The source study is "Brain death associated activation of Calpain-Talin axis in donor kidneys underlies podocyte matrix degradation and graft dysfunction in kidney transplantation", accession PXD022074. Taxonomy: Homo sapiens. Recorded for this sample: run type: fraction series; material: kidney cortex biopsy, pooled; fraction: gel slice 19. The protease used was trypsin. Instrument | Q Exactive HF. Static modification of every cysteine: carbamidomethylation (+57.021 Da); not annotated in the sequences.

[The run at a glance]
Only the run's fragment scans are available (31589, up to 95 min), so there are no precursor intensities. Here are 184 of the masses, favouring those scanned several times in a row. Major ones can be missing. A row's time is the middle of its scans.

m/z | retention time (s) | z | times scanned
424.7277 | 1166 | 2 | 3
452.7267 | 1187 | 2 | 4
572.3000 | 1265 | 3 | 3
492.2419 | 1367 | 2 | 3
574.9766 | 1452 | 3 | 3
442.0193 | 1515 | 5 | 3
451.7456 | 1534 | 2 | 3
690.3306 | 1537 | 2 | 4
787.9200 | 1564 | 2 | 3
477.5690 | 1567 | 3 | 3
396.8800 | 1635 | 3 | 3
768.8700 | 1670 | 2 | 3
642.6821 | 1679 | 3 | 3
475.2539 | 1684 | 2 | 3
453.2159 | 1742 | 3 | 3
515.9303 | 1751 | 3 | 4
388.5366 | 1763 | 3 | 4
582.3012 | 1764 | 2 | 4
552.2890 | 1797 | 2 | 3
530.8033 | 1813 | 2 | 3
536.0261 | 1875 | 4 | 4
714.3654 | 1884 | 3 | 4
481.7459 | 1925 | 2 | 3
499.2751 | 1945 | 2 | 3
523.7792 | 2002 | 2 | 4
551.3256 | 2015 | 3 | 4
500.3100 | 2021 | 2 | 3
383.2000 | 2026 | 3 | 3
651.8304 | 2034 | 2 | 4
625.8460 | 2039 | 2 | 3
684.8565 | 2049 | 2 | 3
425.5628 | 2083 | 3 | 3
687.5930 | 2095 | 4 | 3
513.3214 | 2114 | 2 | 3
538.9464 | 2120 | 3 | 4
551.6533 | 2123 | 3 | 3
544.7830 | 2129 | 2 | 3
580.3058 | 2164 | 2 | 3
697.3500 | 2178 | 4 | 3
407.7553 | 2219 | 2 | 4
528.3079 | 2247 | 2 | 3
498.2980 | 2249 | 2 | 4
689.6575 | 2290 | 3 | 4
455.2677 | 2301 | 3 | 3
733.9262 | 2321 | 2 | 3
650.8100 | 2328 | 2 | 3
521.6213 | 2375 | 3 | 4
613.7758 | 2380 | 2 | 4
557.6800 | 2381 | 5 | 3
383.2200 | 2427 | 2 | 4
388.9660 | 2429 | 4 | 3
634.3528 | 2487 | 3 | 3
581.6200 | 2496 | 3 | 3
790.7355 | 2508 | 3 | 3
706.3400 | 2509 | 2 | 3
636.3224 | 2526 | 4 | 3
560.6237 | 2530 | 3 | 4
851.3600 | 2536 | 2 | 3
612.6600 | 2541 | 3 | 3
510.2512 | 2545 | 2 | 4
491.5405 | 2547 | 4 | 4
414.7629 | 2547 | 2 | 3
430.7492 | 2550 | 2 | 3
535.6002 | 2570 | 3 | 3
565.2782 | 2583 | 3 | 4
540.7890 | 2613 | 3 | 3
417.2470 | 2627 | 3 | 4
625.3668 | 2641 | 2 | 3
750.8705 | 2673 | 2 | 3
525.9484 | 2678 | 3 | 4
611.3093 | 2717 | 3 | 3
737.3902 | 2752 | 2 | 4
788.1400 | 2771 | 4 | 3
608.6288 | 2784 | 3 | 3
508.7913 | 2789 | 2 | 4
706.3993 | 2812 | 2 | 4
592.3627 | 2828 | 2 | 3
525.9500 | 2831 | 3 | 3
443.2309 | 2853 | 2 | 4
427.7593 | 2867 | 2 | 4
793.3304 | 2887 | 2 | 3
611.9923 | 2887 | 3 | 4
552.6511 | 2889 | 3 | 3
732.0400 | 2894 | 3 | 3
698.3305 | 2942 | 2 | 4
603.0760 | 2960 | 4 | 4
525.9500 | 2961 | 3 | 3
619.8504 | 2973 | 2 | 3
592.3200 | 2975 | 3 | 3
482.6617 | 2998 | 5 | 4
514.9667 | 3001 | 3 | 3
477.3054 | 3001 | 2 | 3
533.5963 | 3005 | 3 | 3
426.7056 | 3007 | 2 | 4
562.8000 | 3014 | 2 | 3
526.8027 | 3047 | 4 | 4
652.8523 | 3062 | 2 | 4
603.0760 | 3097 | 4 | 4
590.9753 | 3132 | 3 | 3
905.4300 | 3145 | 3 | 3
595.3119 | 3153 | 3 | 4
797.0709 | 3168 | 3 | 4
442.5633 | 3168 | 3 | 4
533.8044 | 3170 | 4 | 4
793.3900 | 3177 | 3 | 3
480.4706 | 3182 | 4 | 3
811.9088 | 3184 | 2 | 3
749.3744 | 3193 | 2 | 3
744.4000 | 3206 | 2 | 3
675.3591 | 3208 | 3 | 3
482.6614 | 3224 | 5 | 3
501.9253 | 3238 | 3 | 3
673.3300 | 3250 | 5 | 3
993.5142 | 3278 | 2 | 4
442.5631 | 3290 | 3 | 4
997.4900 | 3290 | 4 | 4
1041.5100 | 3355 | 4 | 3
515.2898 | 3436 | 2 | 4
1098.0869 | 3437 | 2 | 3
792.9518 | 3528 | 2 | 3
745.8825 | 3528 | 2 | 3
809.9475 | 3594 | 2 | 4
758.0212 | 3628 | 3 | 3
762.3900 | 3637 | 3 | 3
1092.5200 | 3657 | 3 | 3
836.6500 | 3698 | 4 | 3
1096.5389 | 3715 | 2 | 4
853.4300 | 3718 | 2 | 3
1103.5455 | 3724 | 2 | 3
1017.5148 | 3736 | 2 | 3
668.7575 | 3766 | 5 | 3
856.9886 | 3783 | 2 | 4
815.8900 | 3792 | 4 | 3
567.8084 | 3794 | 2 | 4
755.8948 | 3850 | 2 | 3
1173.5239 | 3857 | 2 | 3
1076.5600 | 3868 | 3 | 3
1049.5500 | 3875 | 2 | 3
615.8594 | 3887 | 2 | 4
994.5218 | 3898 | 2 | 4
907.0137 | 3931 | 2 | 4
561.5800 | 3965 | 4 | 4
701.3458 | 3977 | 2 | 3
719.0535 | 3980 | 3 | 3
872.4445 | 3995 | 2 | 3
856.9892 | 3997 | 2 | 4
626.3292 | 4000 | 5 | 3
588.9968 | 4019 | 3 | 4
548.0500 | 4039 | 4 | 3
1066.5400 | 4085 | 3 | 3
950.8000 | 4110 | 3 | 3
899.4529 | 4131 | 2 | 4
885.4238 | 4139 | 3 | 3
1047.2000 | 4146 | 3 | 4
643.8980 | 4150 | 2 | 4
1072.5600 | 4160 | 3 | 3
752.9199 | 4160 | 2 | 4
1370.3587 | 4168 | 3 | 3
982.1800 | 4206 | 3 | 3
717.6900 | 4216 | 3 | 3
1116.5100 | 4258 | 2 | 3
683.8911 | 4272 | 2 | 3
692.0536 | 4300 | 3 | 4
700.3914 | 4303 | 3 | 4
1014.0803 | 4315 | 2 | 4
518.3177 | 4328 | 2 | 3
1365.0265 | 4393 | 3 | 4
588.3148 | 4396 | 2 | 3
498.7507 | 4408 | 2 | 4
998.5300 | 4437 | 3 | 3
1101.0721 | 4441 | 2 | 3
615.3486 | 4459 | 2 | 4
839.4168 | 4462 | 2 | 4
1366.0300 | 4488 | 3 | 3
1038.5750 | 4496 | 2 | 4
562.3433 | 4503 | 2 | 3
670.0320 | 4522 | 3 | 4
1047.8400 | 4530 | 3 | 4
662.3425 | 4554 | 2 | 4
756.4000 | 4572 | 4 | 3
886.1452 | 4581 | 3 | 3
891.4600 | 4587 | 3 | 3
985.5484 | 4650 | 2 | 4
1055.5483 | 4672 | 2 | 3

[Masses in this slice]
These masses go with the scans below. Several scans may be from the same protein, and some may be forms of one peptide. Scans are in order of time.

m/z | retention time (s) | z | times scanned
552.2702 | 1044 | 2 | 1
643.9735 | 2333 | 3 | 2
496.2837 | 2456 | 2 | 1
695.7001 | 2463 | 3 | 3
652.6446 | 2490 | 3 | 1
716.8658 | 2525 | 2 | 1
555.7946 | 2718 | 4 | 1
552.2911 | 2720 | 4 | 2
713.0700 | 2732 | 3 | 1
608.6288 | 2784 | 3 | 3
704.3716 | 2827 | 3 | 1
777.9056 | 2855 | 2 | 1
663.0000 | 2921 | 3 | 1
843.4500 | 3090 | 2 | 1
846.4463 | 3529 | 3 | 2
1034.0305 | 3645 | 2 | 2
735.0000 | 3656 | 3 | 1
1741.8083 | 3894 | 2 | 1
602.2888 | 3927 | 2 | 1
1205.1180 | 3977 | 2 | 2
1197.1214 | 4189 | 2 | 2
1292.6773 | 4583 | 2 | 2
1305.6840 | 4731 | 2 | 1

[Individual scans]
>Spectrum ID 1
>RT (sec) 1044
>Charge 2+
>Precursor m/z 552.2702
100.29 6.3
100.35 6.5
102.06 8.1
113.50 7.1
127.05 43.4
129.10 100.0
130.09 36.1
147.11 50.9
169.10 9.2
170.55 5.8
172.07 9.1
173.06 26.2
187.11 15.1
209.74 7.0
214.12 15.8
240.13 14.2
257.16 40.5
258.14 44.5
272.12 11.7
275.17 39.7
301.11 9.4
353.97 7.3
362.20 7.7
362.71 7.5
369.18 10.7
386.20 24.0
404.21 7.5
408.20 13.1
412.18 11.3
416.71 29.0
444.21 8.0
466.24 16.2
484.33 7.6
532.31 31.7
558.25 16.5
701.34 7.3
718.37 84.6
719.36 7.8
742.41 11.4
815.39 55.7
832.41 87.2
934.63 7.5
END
Likeliest peptide: GDVNGEKEQK
How sure: 0.99
Source protein: Glutathione peroxidase 3 (GPX3, P22352) (or a close relative)
Marked peaks:
102.06	imm E
129.10	y1-H2O
130.09	y1-NH3
147.11	y1
172.07	internal NG
173.06	b2
214.12	internal VN
257.16	y2-H2O
258.14	y2-NH3
272.12	b3
275.17	y2
301.11	internal NGE
386.20	y3-H2O
404.21	y3
408.20	y7-NH3++
416.71	y7++
444.21	internal GEKE
466.24	y8++
532.31	y4
701.34	y6-NH3
718.37	y6
815.39	y7-NH3
832.41	y7

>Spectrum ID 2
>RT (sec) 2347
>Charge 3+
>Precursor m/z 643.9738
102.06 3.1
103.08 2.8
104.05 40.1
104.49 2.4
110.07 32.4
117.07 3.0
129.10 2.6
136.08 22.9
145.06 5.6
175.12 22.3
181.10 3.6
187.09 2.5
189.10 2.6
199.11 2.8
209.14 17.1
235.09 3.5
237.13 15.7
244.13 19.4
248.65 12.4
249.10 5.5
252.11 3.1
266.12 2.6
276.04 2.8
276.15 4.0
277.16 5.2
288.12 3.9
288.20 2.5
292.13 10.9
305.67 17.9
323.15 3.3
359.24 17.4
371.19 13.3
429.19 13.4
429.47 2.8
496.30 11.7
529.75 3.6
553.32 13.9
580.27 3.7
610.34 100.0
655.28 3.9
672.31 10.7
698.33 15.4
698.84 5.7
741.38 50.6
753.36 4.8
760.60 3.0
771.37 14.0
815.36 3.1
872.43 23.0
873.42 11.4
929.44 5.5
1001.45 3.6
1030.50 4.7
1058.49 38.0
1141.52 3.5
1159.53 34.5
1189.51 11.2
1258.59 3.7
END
Likeliest peptide: SGVYQHVTGEMMGGHAIR
How sure: 0.99
Source protein: Cathepsin B (CTSB, P07858)
Marked peaks:
102.06	imm E
104.05	imm M
110.07	imm H
117.07	a2
136.08	imm Y
145.06	b2
175.12	y1
209.14	internal HV-CO
237.13	internal HV
244.13	b3
248.65	y4++
252.11	internal GGH
266.12	internal QH
277.16	y5++
288.12	internal TGE
288.20	y2
292.13	internal YQ
305.67	y6++
359.24	y3
371.19	y7++
429.19	internal YQH
496.30	y4
529.75	b10++
553.32	y5
580.27	y11++
610.34	y6
655.28	b6-NH3
672.31	b6
698.33	y13++
741.38	y7
753.36	b7-H2O
771.37	b7
872.43	b8
929.44	b9
1001.45	y9
1030.50	a10
1058.49	b10
1141.52	y11-H2O
1159.53	y11
1189.51	b11
1258.59	y12

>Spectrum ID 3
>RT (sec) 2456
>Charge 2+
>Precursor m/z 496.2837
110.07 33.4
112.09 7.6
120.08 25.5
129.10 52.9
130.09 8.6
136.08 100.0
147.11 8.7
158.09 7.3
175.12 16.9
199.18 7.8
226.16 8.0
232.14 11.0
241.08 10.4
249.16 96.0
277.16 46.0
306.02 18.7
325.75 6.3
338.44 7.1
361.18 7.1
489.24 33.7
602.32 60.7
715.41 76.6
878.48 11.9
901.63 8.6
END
Likeliest peptide: LYIIQEGR
How sure: 0.99
Source protein: Type I iodothyronine deiodinase (DIO1, P49895)
Marked peaks:
112.09	imm R-NH3
136.08	imm Y
158.09	y1-NH3
175.12	y1
232.14	y2
249.16	a2
277.16	b2
361.18	y3
489.24	y4
602.32	y5
715.41	y6
878.48	y7

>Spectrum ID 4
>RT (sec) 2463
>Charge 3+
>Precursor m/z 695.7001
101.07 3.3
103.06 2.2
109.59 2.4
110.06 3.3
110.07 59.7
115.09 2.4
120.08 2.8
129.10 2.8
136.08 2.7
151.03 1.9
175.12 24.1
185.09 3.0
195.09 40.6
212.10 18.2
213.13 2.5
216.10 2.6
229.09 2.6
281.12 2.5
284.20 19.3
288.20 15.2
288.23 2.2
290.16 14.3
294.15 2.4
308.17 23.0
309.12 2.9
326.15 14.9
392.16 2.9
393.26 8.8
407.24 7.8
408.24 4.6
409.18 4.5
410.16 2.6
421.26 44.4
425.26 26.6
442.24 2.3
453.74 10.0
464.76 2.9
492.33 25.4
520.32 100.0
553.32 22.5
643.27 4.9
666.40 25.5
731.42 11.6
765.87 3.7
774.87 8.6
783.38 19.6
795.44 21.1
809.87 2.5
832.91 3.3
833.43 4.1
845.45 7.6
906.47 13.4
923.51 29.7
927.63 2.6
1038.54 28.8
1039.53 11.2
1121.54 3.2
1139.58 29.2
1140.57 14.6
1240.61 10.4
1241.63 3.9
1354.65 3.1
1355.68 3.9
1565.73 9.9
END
Likeliest peptide: HGLLVPNNTTDQELQHIR
How sure: 0.99
Source protein: Eukaryotic translation initiation factor 6 (EIF6, P56537)
Marked peaks:
101.07	imm Q
110.07	imm H
175.12	y1
195.09	b2
212.10	internal PN
213.13	y3++
216.10	internal NT
229.09	internal NN
284.20	internal GLL
288.20	y2
290.16	b3-H2O
308.17	b3
326.15	internal PNN
393.26	a4
408.24	y3-NH3
421.26	b4
425.26	y3
453.74	y7-NH3++
464.76	b9-H2O++
492.33	a5
520.32	b5
553.32	y4
643.27	internal PNNTTD
666.40	y5
731.42	b7
774.87	y13-NH3++
783.38	y13++
795.44	y6
832.91	y14++
845.45	b8
906.47	y7-NH3
923.51	y7
1038.54	y8
1139.58	y9
1240.61	y10
1354.65	y11

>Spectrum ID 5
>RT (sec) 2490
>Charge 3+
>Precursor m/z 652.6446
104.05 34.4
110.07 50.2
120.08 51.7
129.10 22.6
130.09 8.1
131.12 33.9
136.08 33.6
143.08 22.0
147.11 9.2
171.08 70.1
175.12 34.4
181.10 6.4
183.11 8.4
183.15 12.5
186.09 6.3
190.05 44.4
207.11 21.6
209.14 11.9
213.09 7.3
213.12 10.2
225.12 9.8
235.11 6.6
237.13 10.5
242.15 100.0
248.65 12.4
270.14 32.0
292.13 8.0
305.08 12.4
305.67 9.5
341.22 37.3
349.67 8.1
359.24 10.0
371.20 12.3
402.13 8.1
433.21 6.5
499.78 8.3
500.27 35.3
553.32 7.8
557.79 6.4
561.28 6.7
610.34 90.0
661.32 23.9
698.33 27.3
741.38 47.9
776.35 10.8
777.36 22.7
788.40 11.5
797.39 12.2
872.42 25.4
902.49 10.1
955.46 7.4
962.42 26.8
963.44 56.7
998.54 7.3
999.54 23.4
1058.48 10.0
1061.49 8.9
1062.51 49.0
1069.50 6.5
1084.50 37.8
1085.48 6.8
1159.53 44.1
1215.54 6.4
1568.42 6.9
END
Against scan 2, this peptide measures about 26.01 Da heavier. The peaks in common include that scan's y3, y4++, y5, y6, y6++, y7, y7++ and y11. Moved by the same mass: scan 2's b2 to 171.08, b3 to 270.14, b6 to 698.33, b7 to 797.39, b9 to 955.46.
Likeliest peptide: (+26.02)-SGVYQHVTGEMMGGHAIR
How sure: 0.80
Source protein: Cathepsin B (CTSB, P07858), if the peptide is right
Marked peaks:
104.05	imm M
110.07	imm H
136.08	imm Y
143.08	a2
171.08	b2
175.12	y1
209.14	internal HV-CO
237.13	internal HV
242.15	a3
248.65	y4++
270.14	b3
292.13	internal YQ
305.67	y6++
349.67	b6++
359.24	y3
371.20	y7++
433.21	b4
553.32	y5
561.28	b5
610.34	y6
698.33	b6
741.38	y7
797.39	b7
872.42	y8
955.46	b9
1058.48	y10
1084.50	b10
1159.53	y11
1215.54	b11

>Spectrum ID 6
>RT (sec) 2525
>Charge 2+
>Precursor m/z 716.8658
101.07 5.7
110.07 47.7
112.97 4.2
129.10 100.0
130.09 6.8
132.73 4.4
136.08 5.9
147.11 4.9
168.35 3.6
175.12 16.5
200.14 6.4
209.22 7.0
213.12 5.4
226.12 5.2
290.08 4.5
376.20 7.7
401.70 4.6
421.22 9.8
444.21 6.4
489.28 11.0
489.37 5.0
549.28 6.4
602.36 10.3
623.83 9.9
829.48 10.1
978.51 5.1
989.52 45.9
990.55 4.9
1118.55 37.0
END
Likeliest peptide: DAKECLNLLSNR
How sure: 0.99
Source protein: Metaxin-3 (MTX3, Q5HYI7)
Marked peaks:
175.12	y1
376.20	y3
444.21	b4
489.28	y4
602.36	y5
623.83	y10++
829.48	y7
989.52	y8
1118.55	y9

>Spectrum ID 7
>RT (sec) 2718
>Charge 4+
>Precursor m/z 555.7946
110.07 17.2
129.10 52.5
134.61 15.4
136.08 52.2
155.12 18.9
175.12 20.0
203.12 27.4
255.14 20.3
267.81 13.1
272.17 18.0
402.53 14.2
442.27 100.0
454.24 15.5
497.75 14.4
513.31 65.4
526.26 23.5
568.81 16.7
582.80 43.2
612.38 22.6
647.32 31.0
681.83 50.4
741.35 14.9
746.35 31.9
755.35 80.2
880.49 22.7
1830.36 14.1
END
Likeliest peptide: ILR(+14.02)GQDHCGIESEVVAGIPR
How sure: 0.45
Alternatives: ILRGQD(+14.02)HCGIESEVVAGIPR (prob. 0.40)
The peaks do not settle the modification site.
Source protein: Cathepsin B (CTSB, P07858)
Marked peaks, taking the likeliest candidate:
110.07	imm H
175.12	y1
255.14	y2-NH3
272.17	y2
442.27	y4
497.75	b8++
513.31	y5
526.26	b9++
582.80	b10++
612.38	y6
647.32	b11++
681.83	b12-H2O++
746.35	b13-H2O++
755.35	b13++

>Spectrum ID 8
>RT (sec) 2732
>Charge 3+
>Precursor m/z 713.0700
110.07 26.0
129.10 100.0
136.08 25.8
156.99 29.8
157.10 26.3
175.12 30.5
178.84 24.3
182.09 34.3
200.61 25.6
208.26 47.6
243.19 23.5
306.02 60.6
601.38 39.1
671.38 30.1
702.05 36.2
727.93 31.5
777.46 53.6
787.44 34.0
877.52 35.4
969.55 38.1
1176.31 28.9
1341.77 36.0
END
Likeliest peptide: QASPSIVIALAGNKADLANKR
How sure: 0.90
Source protein: Ras-related protein Rab-5B (RAB5B, P61020)
Marked peaks:
175.12	y1
182.09	b2-H2O
601.38	y5
671.38	y13++
727.93	y14++
777.46	y15++
787.44	y7
877.52	y17++
969.55	y19++
1341.77	y13

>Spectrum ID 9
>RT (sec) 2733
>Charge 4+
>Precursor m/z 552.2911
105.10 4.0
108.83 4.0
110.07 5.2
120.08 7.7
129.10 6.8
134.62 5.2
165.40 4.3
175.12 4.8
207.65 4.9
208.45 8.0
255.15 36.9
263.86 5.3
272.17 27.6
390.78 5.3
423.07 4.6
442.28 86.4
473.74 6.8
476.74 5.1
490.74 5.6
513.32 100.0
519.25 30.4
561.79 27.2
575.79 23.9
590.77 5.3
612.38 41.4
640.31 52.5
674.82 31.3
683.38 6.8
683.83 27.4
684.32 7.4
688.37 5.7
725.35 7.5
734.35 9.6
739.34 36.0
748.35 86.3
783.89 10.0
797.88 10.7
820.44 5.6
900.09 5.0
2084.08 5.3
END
Likeliest peptide: ILRGQDHCGIESEVVAGIPR
How sure: 0.99
Source protein: Cathepsin B (CTSB, P07858)
Marked peaks:
110.07	imm H
175.12	y1
255.15	y2-NH3
272.17	y2
442.28	y4
490.74	b8++
513.32	y5
519.25	b9++
575.79	b10++
612.38	y6
640.31	b11++
674.82	b12-H2O++
683.38	b6
683.83	b12++
739.34	b13-H2O++
748.35	b13++
797.88	b14++
820.44	b7

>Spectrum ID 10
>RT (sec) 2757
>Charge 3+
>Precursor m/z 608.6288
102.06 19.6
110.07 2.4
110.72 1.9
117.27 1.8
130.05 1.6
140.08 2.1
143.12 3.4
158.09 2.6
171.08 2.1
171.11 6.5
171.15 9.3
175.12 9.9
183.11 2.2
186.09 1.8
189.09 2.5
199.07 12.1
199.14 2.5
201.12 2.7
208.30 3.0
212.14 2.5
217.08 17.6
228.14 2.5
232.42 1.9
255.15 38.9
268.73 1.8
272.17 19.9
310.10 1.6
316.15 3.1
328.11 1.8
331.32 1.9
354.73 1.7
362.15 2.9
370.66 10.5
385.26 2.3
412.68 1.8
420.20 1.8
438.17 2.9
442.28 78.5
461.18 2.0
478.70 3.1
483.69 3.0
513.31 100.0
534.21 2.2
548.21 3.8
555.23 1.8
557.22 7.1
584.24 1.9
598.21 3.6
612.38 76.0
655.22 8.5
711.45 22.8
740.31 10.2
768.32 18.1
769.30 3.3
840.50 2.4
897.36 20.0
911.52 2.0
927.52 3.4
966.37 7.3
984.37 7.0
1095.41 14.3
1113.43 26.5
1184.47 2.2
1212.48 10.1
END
Relative to scan 9, the neutral mass is about 382.27 Da lighter. Recurring here: that scan's y1, y2, y4, y5 and y6. Moved by the same mass, divided by the ion's charge: that scan's b7 to 438.17 (b4 here), b9++ to 328.11 (b6++ here), b13++ to 557.22 (b10++ here).
Likeliest peptide: GQDHCGIESEVVAGIPR
How sure: 0.99
Source protein: Cathepsin B (CTSB, P07858)
Marked peaks:
102.06	imm E
110.07	imm H
143.12	internal GI-CO
158.09	a2
171.11	internal GI
171.15	internal VV-CO
175.12	y1
186.09	b2
189.09	internal ES-CO
199.07	internal ES-H2O
199.14	internal VV
217.08	internal ES
228.14	internal VAG
255.15	y2-NH3
272.17	y2
316.15	internal SEV
328.11	b6++
385.26	y3
438.17	b4
442.28	y4
483.69	b9-H2O++
513.31	y5
548.21	b10-H2O++
557.22	b10++
598.21	b5
612.38	y6
655.22	b6
711.45	y7
740.31	a7
768.32	b7
840.50	y8
897.36	b8
927.52	y9
966.37	b9-H2O
984.37	b9
1095.41	b10-H2O
1113.43	b10
1212.48	b11

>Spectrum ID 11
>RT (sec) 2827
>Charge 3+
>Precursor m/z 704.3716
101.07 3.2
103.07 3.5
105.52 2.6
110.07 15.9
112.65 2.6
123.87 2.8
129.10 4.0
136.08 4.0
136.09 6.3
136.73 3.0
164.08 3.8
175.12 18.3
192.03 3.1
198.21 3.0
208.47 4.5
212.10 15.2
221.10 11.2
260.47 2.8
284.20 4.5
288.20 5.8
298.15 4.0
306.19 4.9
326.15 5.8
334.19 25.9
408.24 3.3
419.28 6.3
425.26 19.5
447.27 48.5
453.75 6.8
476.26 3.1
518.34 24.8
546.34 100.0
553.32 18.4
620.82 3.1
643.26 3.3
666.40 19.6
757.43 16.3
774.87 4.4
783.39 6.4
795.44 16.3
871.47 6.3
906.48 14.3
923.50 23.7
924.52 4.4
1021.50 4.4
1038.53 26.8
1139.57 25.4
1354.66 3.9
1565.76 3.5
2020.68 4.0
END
Against scan 4, the neutral mass is about 26.01 Da heavier. Recurring here: that scan's y4, y5, y6, y7, y8, y9, y11 and y13++. Shifted by that mass: scan 4's b2 to 221.10, b3 to 334.19, b4 to 447.27, b5 to 546.34, b7 to 757.43.
Likeliest peptide: (+26.02)-HGLLVPNNTTDQELQHIR
How sure: 0.90
Source protein: Eukaryotic translation initiation factor 6 (EIF6, P56537)
Marked peaks:
101.07	imm Q
110.07	imm H
136.09	a1
164.08	b1
175.12	y1
212.10	internal PN
221.10	b2
284.20	internal GLL
288.20	y2
306.19	a3
326.15	internal PNN
334.19	b3
408.24	y3-NH3
419.28	a4
425.26	y3
447.27	b4
453.75	y7-NH3++
518.34	a5
546.34	b5
553.32	y4
620.82	y10++
643.26	internal PNNTTD
666.40	y5
757.43	b7
774.87	y13-NH3++
783.39	y13++
795.44	y6
871.47	b8
906.48	y7-NH3
923.50	y7
1021.50	y8-NH3
1038.53	y8
1139.57	y9
1354.66	y11
1565.76	y13

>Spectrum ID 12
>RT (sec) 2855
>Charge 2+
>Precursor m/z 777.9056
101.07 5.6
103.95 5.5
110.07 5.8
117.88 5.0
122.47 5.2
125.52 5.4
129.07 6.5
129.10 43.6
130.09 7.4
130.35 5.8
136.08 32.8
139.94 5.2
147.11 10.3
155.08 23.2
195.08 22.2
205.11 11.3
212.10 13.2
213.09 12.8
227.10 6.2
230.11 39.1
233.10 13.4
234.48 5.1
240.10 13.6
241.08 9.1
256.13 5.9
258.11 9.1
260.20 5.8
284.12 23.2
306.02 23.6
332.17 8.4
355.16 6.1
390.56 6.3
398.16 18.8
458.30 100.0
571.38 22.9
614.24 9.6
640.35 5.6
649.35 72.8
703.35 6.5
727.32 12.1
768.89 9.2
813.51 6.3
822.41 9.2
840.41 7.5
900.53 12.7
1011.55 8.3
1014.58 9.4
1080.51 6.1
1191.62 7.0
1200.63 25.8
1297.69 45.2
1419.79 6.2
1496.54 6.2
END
Likeliest peptide: QEPGENSEILPTLK
How sure: 0.99
Source protein: Glutathione peroxidase 3 (GPX3, P22352)
Marked peaks:
101.07	a1
129.10	y1-H2O
130.09	y1-NH3
147.11	y1
155.08	internal PG
227.10	internal EP
230.11	a2
240.10	b2-H2O
241.08	b2-NH3
258.11	b2
260.20	y2
284.12	internal EPG
355.16	b3
398.16	internal PGEN
458.30	y4
571.38	y5
614.24	internal PGENSE
640.35	y12-H2O++
649.35	y12++
768.89	prec-H2O++
813.51	y7
900.53	y8
1014.58	y9
1200.63	y11
1297.69	y12

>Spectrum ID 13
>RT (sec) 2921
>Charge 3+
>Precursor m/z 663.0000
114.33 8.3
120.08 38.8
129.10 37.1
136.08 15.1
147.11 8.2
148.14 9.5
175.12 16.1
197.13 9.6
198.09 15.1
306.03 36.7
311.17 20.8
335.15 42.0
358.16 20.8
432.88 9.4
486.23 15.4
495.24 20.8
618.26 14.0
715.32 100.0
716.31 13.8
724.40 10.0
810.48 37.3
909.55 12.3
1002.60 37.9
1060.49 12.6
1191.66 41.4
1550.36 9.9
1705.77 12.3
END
Likeliest peptide: ENIRTEVM(+15.99)ALVPPADCR
How sure: 0.90
Source protein: Guanidinoacetate N-methyltransferase (GAMT, Q14353)
Marked peaks:
175.12	y1
335.15	y2
358.16	y6++
486.23	b8-H2O++
495.24	b8++
618.26	y5
715.32	y6
1060.49	b9

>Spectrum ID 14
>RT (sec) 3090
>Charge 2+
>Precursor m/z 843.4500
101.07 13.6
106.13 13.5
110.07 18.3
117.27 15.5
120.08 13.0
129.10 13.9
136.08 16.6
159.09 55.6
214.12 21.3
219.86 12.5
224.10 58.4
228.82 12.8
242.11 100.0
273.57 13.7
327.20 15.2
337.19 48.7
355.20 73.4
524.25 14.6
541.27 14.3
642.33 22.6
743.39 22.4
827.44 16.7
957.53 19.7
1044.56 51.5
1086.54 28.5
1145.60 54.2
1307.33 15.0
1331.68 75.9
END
Likeliest peptide: (+26.02)-QSIWTSTISSHLATK
How sure: 0.40
Source protein: Dihydropteridine reductase (QDPR, P09417), if the peptide is right
Marked peaks:
101.07	imm Q
110.07	imm H
129.10	y1-H2O
159.09	imm W
214.12	a2
224.10	b2-H2O
242.11	b2
327.20	a3
337.19	b3-H2O
355.20	b3
524.25	b4-NH3
541.27	b4
642.33	b5
743.39	y7
957.53	y9
1044.56	y10
1145.60	y11
1331.68	y12

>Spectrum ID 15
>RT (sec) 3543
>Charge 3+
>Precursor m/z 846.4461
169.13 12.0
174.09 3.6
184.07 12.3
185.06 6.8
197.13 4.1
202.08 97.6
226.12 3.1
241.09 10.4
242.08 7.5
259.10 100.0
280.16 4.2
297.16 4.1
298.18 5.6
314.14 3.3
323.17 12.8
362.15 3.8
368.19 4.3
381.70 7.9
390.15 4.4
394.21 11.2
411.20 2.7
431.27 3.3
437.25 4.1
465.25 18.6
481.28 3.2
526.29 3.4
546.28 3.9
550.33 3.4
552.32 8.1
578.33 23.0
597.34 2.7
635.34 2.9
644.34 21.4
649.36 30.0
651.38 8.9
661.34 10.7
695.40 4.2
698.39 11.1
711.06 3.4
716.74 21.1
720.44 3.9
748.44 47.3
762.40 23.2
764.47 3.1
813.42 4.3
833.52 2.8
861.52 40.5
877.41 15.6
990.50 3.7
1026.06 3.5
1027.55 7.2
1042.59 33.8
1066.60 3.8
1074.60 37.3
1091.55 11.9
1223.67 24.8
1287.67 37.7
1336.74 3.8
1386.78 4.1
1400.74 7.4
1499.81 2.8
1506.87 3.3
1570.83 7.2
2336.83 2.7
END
Likeliest peptide: NSGMPPGAAAIAVLPVTLDTPM(+15.99)NRK
How sure: 0.99
Source protein: Dihydropteridine reductase (QDPR, P09417)
Marked peaks:
169.13	internal PV-CO
174.09	a2
184.07	b2-H2O
185.06	b2-NH3
197.13	internal PV
202.08	b2
226.12	internal PGA
241.09	b3-H2O
242.08	b3-NH3
259.10	b3
280.16	internal PVT-H2O
297.16	internal PGAA
298.18	internal PVT
323.17	internal PPGA
362.15	a4
368.19	internal PGAAA
381.70	y6++
390.15	b4
394.21	internal PPGAA
465.25	internal PPGAAA
481.28	internal PGAAAI
526.29	internal PVTLD
546.28	y9++
597.34	y5-CH4SO
635.34	y11-H2O++
644.34	y11++
661.34	y5
698.39	y6-CH4SO
762.40	y6
813.42	y7-CH4SO
877.41	y7
990.50	y8
1026.06	y20++
1027.55	y9-CH4SO
1042.59	y21-CH4SO++
1074.60	y21++
1091.55	y9
1223.67	y11-CH4SO
1287.67	y11
1400.74	y12
1499.81	y13
1570.83	y14

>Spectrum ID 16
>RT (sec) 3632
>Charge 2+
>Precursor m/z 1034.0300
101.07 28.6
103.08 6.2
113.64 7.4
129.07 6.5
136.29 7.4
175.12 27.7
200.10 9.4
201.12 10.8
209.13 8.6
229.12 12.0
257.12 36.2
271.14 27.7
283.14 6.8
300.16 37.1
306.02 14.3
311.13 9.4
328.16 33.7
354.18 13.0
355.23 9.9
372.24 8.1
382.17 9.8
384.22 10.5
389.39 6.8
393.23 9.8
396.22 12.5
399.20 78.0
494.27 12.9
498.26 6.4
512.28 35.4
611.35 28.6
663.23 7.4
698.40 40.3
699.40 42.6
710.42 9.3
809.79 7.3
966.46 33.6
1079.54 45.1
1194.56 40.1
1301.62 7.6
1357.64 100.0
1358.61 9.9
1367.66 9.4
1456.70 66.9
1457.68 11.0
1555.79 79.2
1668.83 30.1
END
Likeliest peptide: GAQAAIVVYDITNQETFAR
How sure: 0.99
Source protein: Ras-related protein Rab-5B (RAB5B, P61020)
Marked peaks:
101.07	a2
129.07	b2
175.12	y1
200.10	internal AQ
201.12	internal DI-CO
229.12	internal DI
257.12	b3
271.14	internal AQA
311.13	b4-NH3
328.16	b4
355.23	internal AAIV
382.17	b5-NH3
384.22	internal QAAI
393.23	y3
399.20	b5
494.27	y4
512.28	b6
611.35	b7
710.42	b8
966.46	y8
1079.54	y9
1194.56	y10
1357.64	y11
1456.70	y12
1555.79	y13

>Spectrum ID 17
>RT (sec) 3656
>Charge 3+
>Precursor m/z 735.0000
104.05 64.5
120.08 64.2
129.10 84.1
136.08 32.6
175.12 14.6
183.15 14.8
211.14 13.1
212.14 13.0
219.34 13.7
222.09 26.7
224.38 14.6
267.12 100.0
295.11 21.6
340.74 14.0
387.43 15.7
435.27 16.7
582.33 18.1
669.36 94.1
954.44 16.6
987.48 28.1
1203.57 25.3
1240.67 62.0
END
Likeliest peptide: MYTSCVEKTDFEEFFLR picked at isotope +1
How sure: 0.90
Source protein: Ubiquinol-cytochrome c reductase complex assembly factor 1 (UQCC1, Q9NVA1)
Marked peaks:
104.05	imm M
120.08	imm F
136.08	imm Y
175.12	y1
267.12	a2
295.11	b2
435.27	y3
582.33	y4
954.44	y15++
987.48	y7
1203.57	y9

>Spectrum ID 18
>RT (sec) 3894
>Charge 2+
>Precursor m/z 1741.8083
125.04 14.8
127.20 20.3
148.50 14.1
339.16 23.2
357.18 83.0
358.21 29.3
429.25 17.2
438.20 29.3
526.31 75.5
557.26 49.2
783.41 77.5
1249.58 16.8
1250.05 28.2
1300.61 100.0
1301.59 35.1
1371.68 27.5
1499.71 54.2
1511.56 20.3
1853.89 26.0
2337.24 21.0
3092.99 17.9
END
Likeliest peptide: (+42.01)-SAPSATPIFAPGENCSPAWGAAPAAYDAADTHLR
How sure: 0.60
Source protein: Guanidinoacetate N-methyltransferase (GAMT, Q14353), if the peptide is right
Marked peaks:
357.18	internal PSAT
358.21	internal PIF
429.25	internal PIFA
438.20	b5-H2O
526.31	y4
557.26	b6
783.41	y7
1249.58	y24++
1300.61	y12
1371.68	y13
1499.71	y15
1853.89	y18

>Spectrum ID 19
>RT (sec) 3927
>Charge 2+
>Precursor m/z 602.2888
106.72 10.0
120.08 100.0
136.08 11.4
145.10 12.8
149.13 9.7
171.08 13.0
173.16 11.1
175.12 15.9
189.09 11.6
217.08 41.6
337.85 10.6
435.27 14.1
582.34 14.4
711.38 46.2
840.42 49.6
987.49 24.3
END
Likeliest peptide: TDFEEFFLR
How sure: 0.99
Source protein: Ubiquinol-cytochrome c reductase complex assembly factor 1 (UQCC1, Q9NVA1)
Marked peaks:
120.08	imm F
175.12	y1
189.09	a2
217.08	b2
435.27	y3
582.34	y4
711.38	y5
840.42	y6
987.49	y7

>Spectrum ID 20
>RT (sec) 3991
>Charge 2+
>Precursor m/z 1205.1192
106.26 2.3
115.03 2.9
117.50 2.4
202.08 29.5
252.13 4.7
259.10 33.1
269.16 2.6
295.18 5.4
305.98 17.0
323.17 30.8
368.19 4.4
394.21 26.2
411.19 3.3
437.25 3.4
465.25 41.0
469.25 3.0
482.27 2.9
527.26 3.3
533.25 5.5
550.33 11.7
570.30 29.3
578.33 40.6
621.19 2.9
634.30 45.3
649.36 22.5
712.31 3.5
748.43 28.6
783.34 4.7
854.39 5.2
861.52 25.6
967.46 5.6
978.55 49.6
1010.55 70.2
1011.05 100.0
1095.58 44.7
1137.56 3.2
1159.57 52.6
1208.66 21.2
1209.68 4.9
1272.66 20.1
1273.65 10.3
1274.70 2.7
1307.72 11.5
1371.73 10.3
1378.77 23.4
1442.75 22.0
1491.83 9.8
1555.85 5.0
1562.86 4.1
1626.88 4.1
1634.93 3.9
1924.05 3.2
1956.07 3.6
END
Relative to scan 15, this peptide measures about 128.09 Da lighter. Shared peaks include that scan's b2 and b3. Moved by the same mass: that scan's y5 to 533.25 (y4 here), y6 to 634.30 (y5 here), y11 to 1159.57 (y10 here), y12 to 1272.66 (y11 here), y13 to 1371.73 (y12 here).
Likeliest peptide: NSGMPPGAAAIAVLPVTLDTPM(+15.99)NR
How sure: 0.99
Source protein: Dihydropteridine reductase (QDPR, P09417)
Marked peaks:
202.08	b2
252.13	internal PPG
259.10	b3
323.17	internal PPGA
368.19	internal PGAAA
394.21	internal PPGAA
465.25	internal PPGAAA
469.25	y4-CH4SO
533.25	y4
570.30	y5-CH4SO
634.30	y5
712.31	b8
783.34	b9
854.39	b10
967.46	b11
978.55	y20-CH4SO++
1010.55	y20++
1011.05	y20++ 13C
1095.58	y22-H2O++
1137.56	b13
1159.57	y10
1208.66	y11-CH4SO
1272.66	y11
1307.72	y12-CH4SO
1371.73	y12
1378.77	y13-CH4SO
1442.75	y13
1555.85	y14
1626.88	y15

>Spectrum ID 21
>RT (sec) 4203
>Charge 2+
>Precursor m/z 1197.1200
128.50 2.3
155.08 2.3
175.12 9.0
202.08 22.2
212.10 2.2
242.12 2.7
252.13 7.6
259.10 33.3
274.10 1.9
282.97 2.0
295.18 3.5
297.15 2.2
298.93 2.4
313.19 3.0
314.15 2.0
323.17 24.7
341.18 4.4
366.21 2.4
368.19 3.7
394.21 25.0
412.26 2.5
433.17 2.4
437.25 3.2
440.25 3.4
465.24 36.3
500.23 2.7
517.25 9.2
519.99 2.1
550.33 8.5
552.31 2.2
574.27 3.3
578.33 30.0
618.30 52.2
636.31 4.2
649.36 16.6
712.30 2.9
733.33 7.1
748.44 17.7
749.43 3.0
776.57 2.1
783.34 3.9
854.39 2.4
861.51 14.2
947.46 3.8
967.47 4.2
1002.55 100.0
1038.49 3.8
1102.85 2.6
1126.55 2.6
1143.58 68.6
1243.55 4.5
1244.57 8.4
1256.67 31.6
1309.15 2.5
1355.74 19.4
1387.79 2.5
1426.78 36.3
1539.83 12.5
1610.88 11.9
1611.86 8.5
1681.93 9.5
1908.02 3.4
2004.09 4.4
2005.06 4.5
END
Against scan 20, this peptide measures about 16.00 Da lighter. Recurring here: scan 20's b2, b3, b8, b9, b10 and b11. Shifted by that mass: that scan's y4 to 517.25, y5 to 618.30, y10 to 1143.58, y11 to 1256.67, y12 to 1355.74.
Likeliest peptide: NSGMPPGAAAIAVLPVTLDTPMNR
How sure: 0.99
Source protein: Dihydropteridine reductase (QDPR, P09417)
Marked peaks:
155.08	internal PG
175.12	y1
202.08	b2
252.13	internal PPG
259.10	b3
297.15	internal PGAA
323.17	internal PPGA
368.19	internal PGAAA
394.21	internal PPGAA
465.24	internal PPGAAA
500.23	y4-NH3
517.25	y4
618.30	y5
712.30	b8
733.33	y6
783.34	b9
854.39	b10
947.46	y8
967.47	b11
1002.55	y20++
1038.49	b12
1126.55	y10-NH3
1143.58	y10
1256.67	y11
1355.74	y12
1426.78	y13
1610.88	y15
1681.93	y16
2004.09	y20

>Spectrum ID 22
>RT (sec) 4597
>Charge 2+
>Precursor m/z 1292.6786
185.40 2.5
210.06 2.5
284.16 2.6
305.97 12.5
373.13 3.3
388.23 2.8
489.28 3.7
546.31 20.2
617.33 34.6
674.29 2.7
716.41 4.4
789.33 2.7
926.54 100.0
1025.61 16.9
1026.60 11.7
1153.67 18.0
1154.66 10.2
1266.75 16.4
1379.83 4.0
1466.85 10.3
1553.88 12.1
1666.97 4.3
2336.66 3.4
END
Likeliest peptide: TSIEDQDELSSLLQVPLVAGTVNR
How sure: 0.99
Source protein: Eukaryotic translation initiation factor 6 (EIF6, P56537)
Marked peaks:
284.16	b3-H2O
388.23	y3
489.28	y4
546.31	y5
617.33	y6
674.29	b6
716.41	y7
789.33	b7
926.54	y9
1025.61	y10
1153.67	y11
1266.75	y12
1379.83	y13
1466.85	y14
1553.88	y15
1666.97	y16

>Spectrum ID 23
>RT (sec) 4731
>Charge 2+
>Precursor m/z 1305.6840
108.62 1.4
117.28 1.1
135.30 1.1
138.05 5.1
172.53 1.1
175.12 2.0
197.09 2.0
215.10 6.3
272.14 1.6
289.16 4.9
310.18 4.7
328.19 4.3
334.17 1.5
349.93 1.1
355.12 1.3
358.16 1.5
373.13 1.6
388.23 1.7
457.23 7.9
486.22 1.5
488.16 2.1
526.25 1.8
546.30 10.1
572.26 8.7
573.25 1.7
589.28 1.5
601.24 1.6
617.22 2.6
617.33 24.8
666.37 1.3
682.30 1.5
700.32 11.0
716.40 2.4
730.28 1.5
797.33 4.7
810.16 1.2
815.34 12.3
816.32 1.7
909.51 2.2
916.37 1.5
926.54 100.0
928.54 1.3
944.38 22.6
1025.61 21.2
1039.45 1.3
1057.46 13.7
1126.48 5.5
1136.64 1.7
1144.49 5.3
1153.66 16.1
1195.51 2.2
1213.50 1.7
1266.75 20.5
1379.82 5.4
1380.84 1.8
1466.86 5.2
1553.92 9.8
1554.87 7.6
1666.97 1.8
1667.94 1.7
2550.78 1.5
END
Relative to scan 22, the neutral mass is about 26.01 Da heavier. Shared peaks include that scan's y7, y9, y10, y11, y12, y13, y14 and y16. Moved by the same mass: that scan's b6 to 700.32, b7 to 815.34.
Likeliest peptide: (+26.02)-TSIEDQDELSSLLQVPLVAGTVNR
How sure: 0.90
Source protein: Eukaryotic translation initiation factor 6 (EIF6, P56537)
Marked peaks:
175.12	y1
197.09	b2-H2O
215.10	b2
272.14	y2-NH3
289.16	y2
310.18	b3-H2O
328.19	b3
355.12	internal EDQ-H2O
358.16	internal IED
373.13	internal EDQ
388.23	y3
457.23	b4
486.22	internal IEDQ
488.16	internal EDQD
546.30	y5
572.26	b5
617.33	y6
682.30	b6-H2O
700.32	b6
716.40	y7
797.33	b7-H2O
815.34	b7
909.51	y9-NH3
926.54	y9
944.38	b8
1025.61	y10
1039.45	b9-H2O
1057.46	b9
1126.48	b10-H2O
1136.64	y11-NH3
1144.49	b10
1153.66	y11
1213.50	b11-H2O
1266.75	y12
1379.82	y13
1466.86	y14
1553.92	y15
1666.97	y16

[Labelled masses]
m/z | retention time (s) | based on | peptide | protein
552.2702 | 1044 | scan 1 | GDVNGEKEQK | GPX3 (or a close relative)
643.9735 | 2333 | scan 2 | SGVYQHVTGEMMGGHAIR | CTSB
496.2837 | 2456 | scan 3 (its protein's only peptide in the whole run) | LYIIQEGR | DIO1 (rests on one peptide)
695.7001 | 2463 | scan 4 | HGLLVPNNTTDQELQHIR | EIF6
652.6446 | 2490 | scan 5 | (+26.02)-SGVYQHVTGEMMGGHAIR (uncertain) | CTSB, if the peptide is right
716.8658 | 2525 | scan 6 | DAKECLNLLSNR | MTX3
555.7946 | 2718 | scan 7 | ILR(+14.02)GQDHCGIESEVVAGIPR (site uncertain) | CTSB
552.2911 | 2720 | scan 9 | ILRGQDHCGIESEVVAGIPR | CTSB
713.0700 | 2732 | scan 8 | QASPSIVIALAGNKADLANKR | RAB5B
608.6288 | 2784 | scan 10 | GQDHCGIESEVVAGIPR | CTSB
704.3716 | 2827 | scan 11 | (+26.02)-HGLLVPNNTTDQELQHIR | EIF6
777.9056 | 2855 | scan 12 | QEPGENSEILPTLK | GPX3
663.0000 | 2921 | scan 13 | ENIRTEVM(+15.99)ALVPPADCR | GAMT
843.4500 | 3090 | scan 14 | (+26.02)-QSIWTSTISSHLATK (only a guess) | QDPR, if the peptide is right
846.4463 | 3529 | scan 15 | NSGMPPGAAAIAVLPVTLDTPM(+15.99)NRK | QDPR
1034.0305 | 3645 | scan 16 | GAQAAIVVYDITNQETFAR | RAB5B
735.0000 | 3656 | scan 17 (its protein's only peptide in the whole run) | MYTSCVEKTDFEEFFLR picked at isotope +1 | UQCC1 (rests on one peptide)
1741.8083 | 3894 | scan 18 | (+42.01)-SAPSATPIFAPGENCSPAWGAAPAAYDAADTHLR (uncertain) | GAMT, if the peptide is right
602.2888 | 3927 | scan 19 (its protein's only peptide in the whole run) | TDFEEFFLR | UQCC1 (rests on one peptide)
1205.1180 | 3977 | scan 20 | NSGMPPGAAAIAVLPVTLDTPM(+15.99)NR | QDPR
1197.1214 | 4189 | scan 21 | NSGMPPGAAAIAVLPVTLDTPMNR | QDPR
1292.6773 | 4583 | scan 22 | TSIEDQDELSSLLQVPLVAGTVNR | EIF6
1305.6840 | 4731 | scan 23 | (+26.02)-TSIEDQDELSSLLQVPLVAGTVNR | EIF6

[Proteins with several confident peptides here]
- Scans 1 and 12: 2 peptides of Glutathione peroxidase 3 (GPX3, P22352). These scans cover residues 107-120 and 138-147 of its 226 residues. 1 of the peptides could also come from a close relative.
- Scans 2, 7, 9 and 10: 3 peptides of Cathepsin B (CTSB, P07858). These scans cover residues 264-281 and 312-331 of its 339 residues. Scan 5 may belong here too.
- Scans 4, 11, 22 and 23: 2 peptides of Eukaryotic translation initiation factor 6 (EIF6, P56537). These scans cover residues 68-85 and 165-188 of its 245 residues.
- Scans 8 and 16: 2 peptides of Ras-related protein Rab-5B (RAB5B, P61020). These scans cover residues 92-110 and 121-141 of its 215 residues.
- Scans 15, 20 and 21: 2 peptides of Dihydropteridine reductase (QDPR, P09417). These scans cover residues 168-192 of its 244 residues. Scan 14 may belong here too.
- Scans 17 and 19: 2 peptides of Ubiquinol-cytochrome c reductase complex assembly factor 1 (UQCC1, Q9NVA1). These scans cover residues 120-136 of its 299 residues.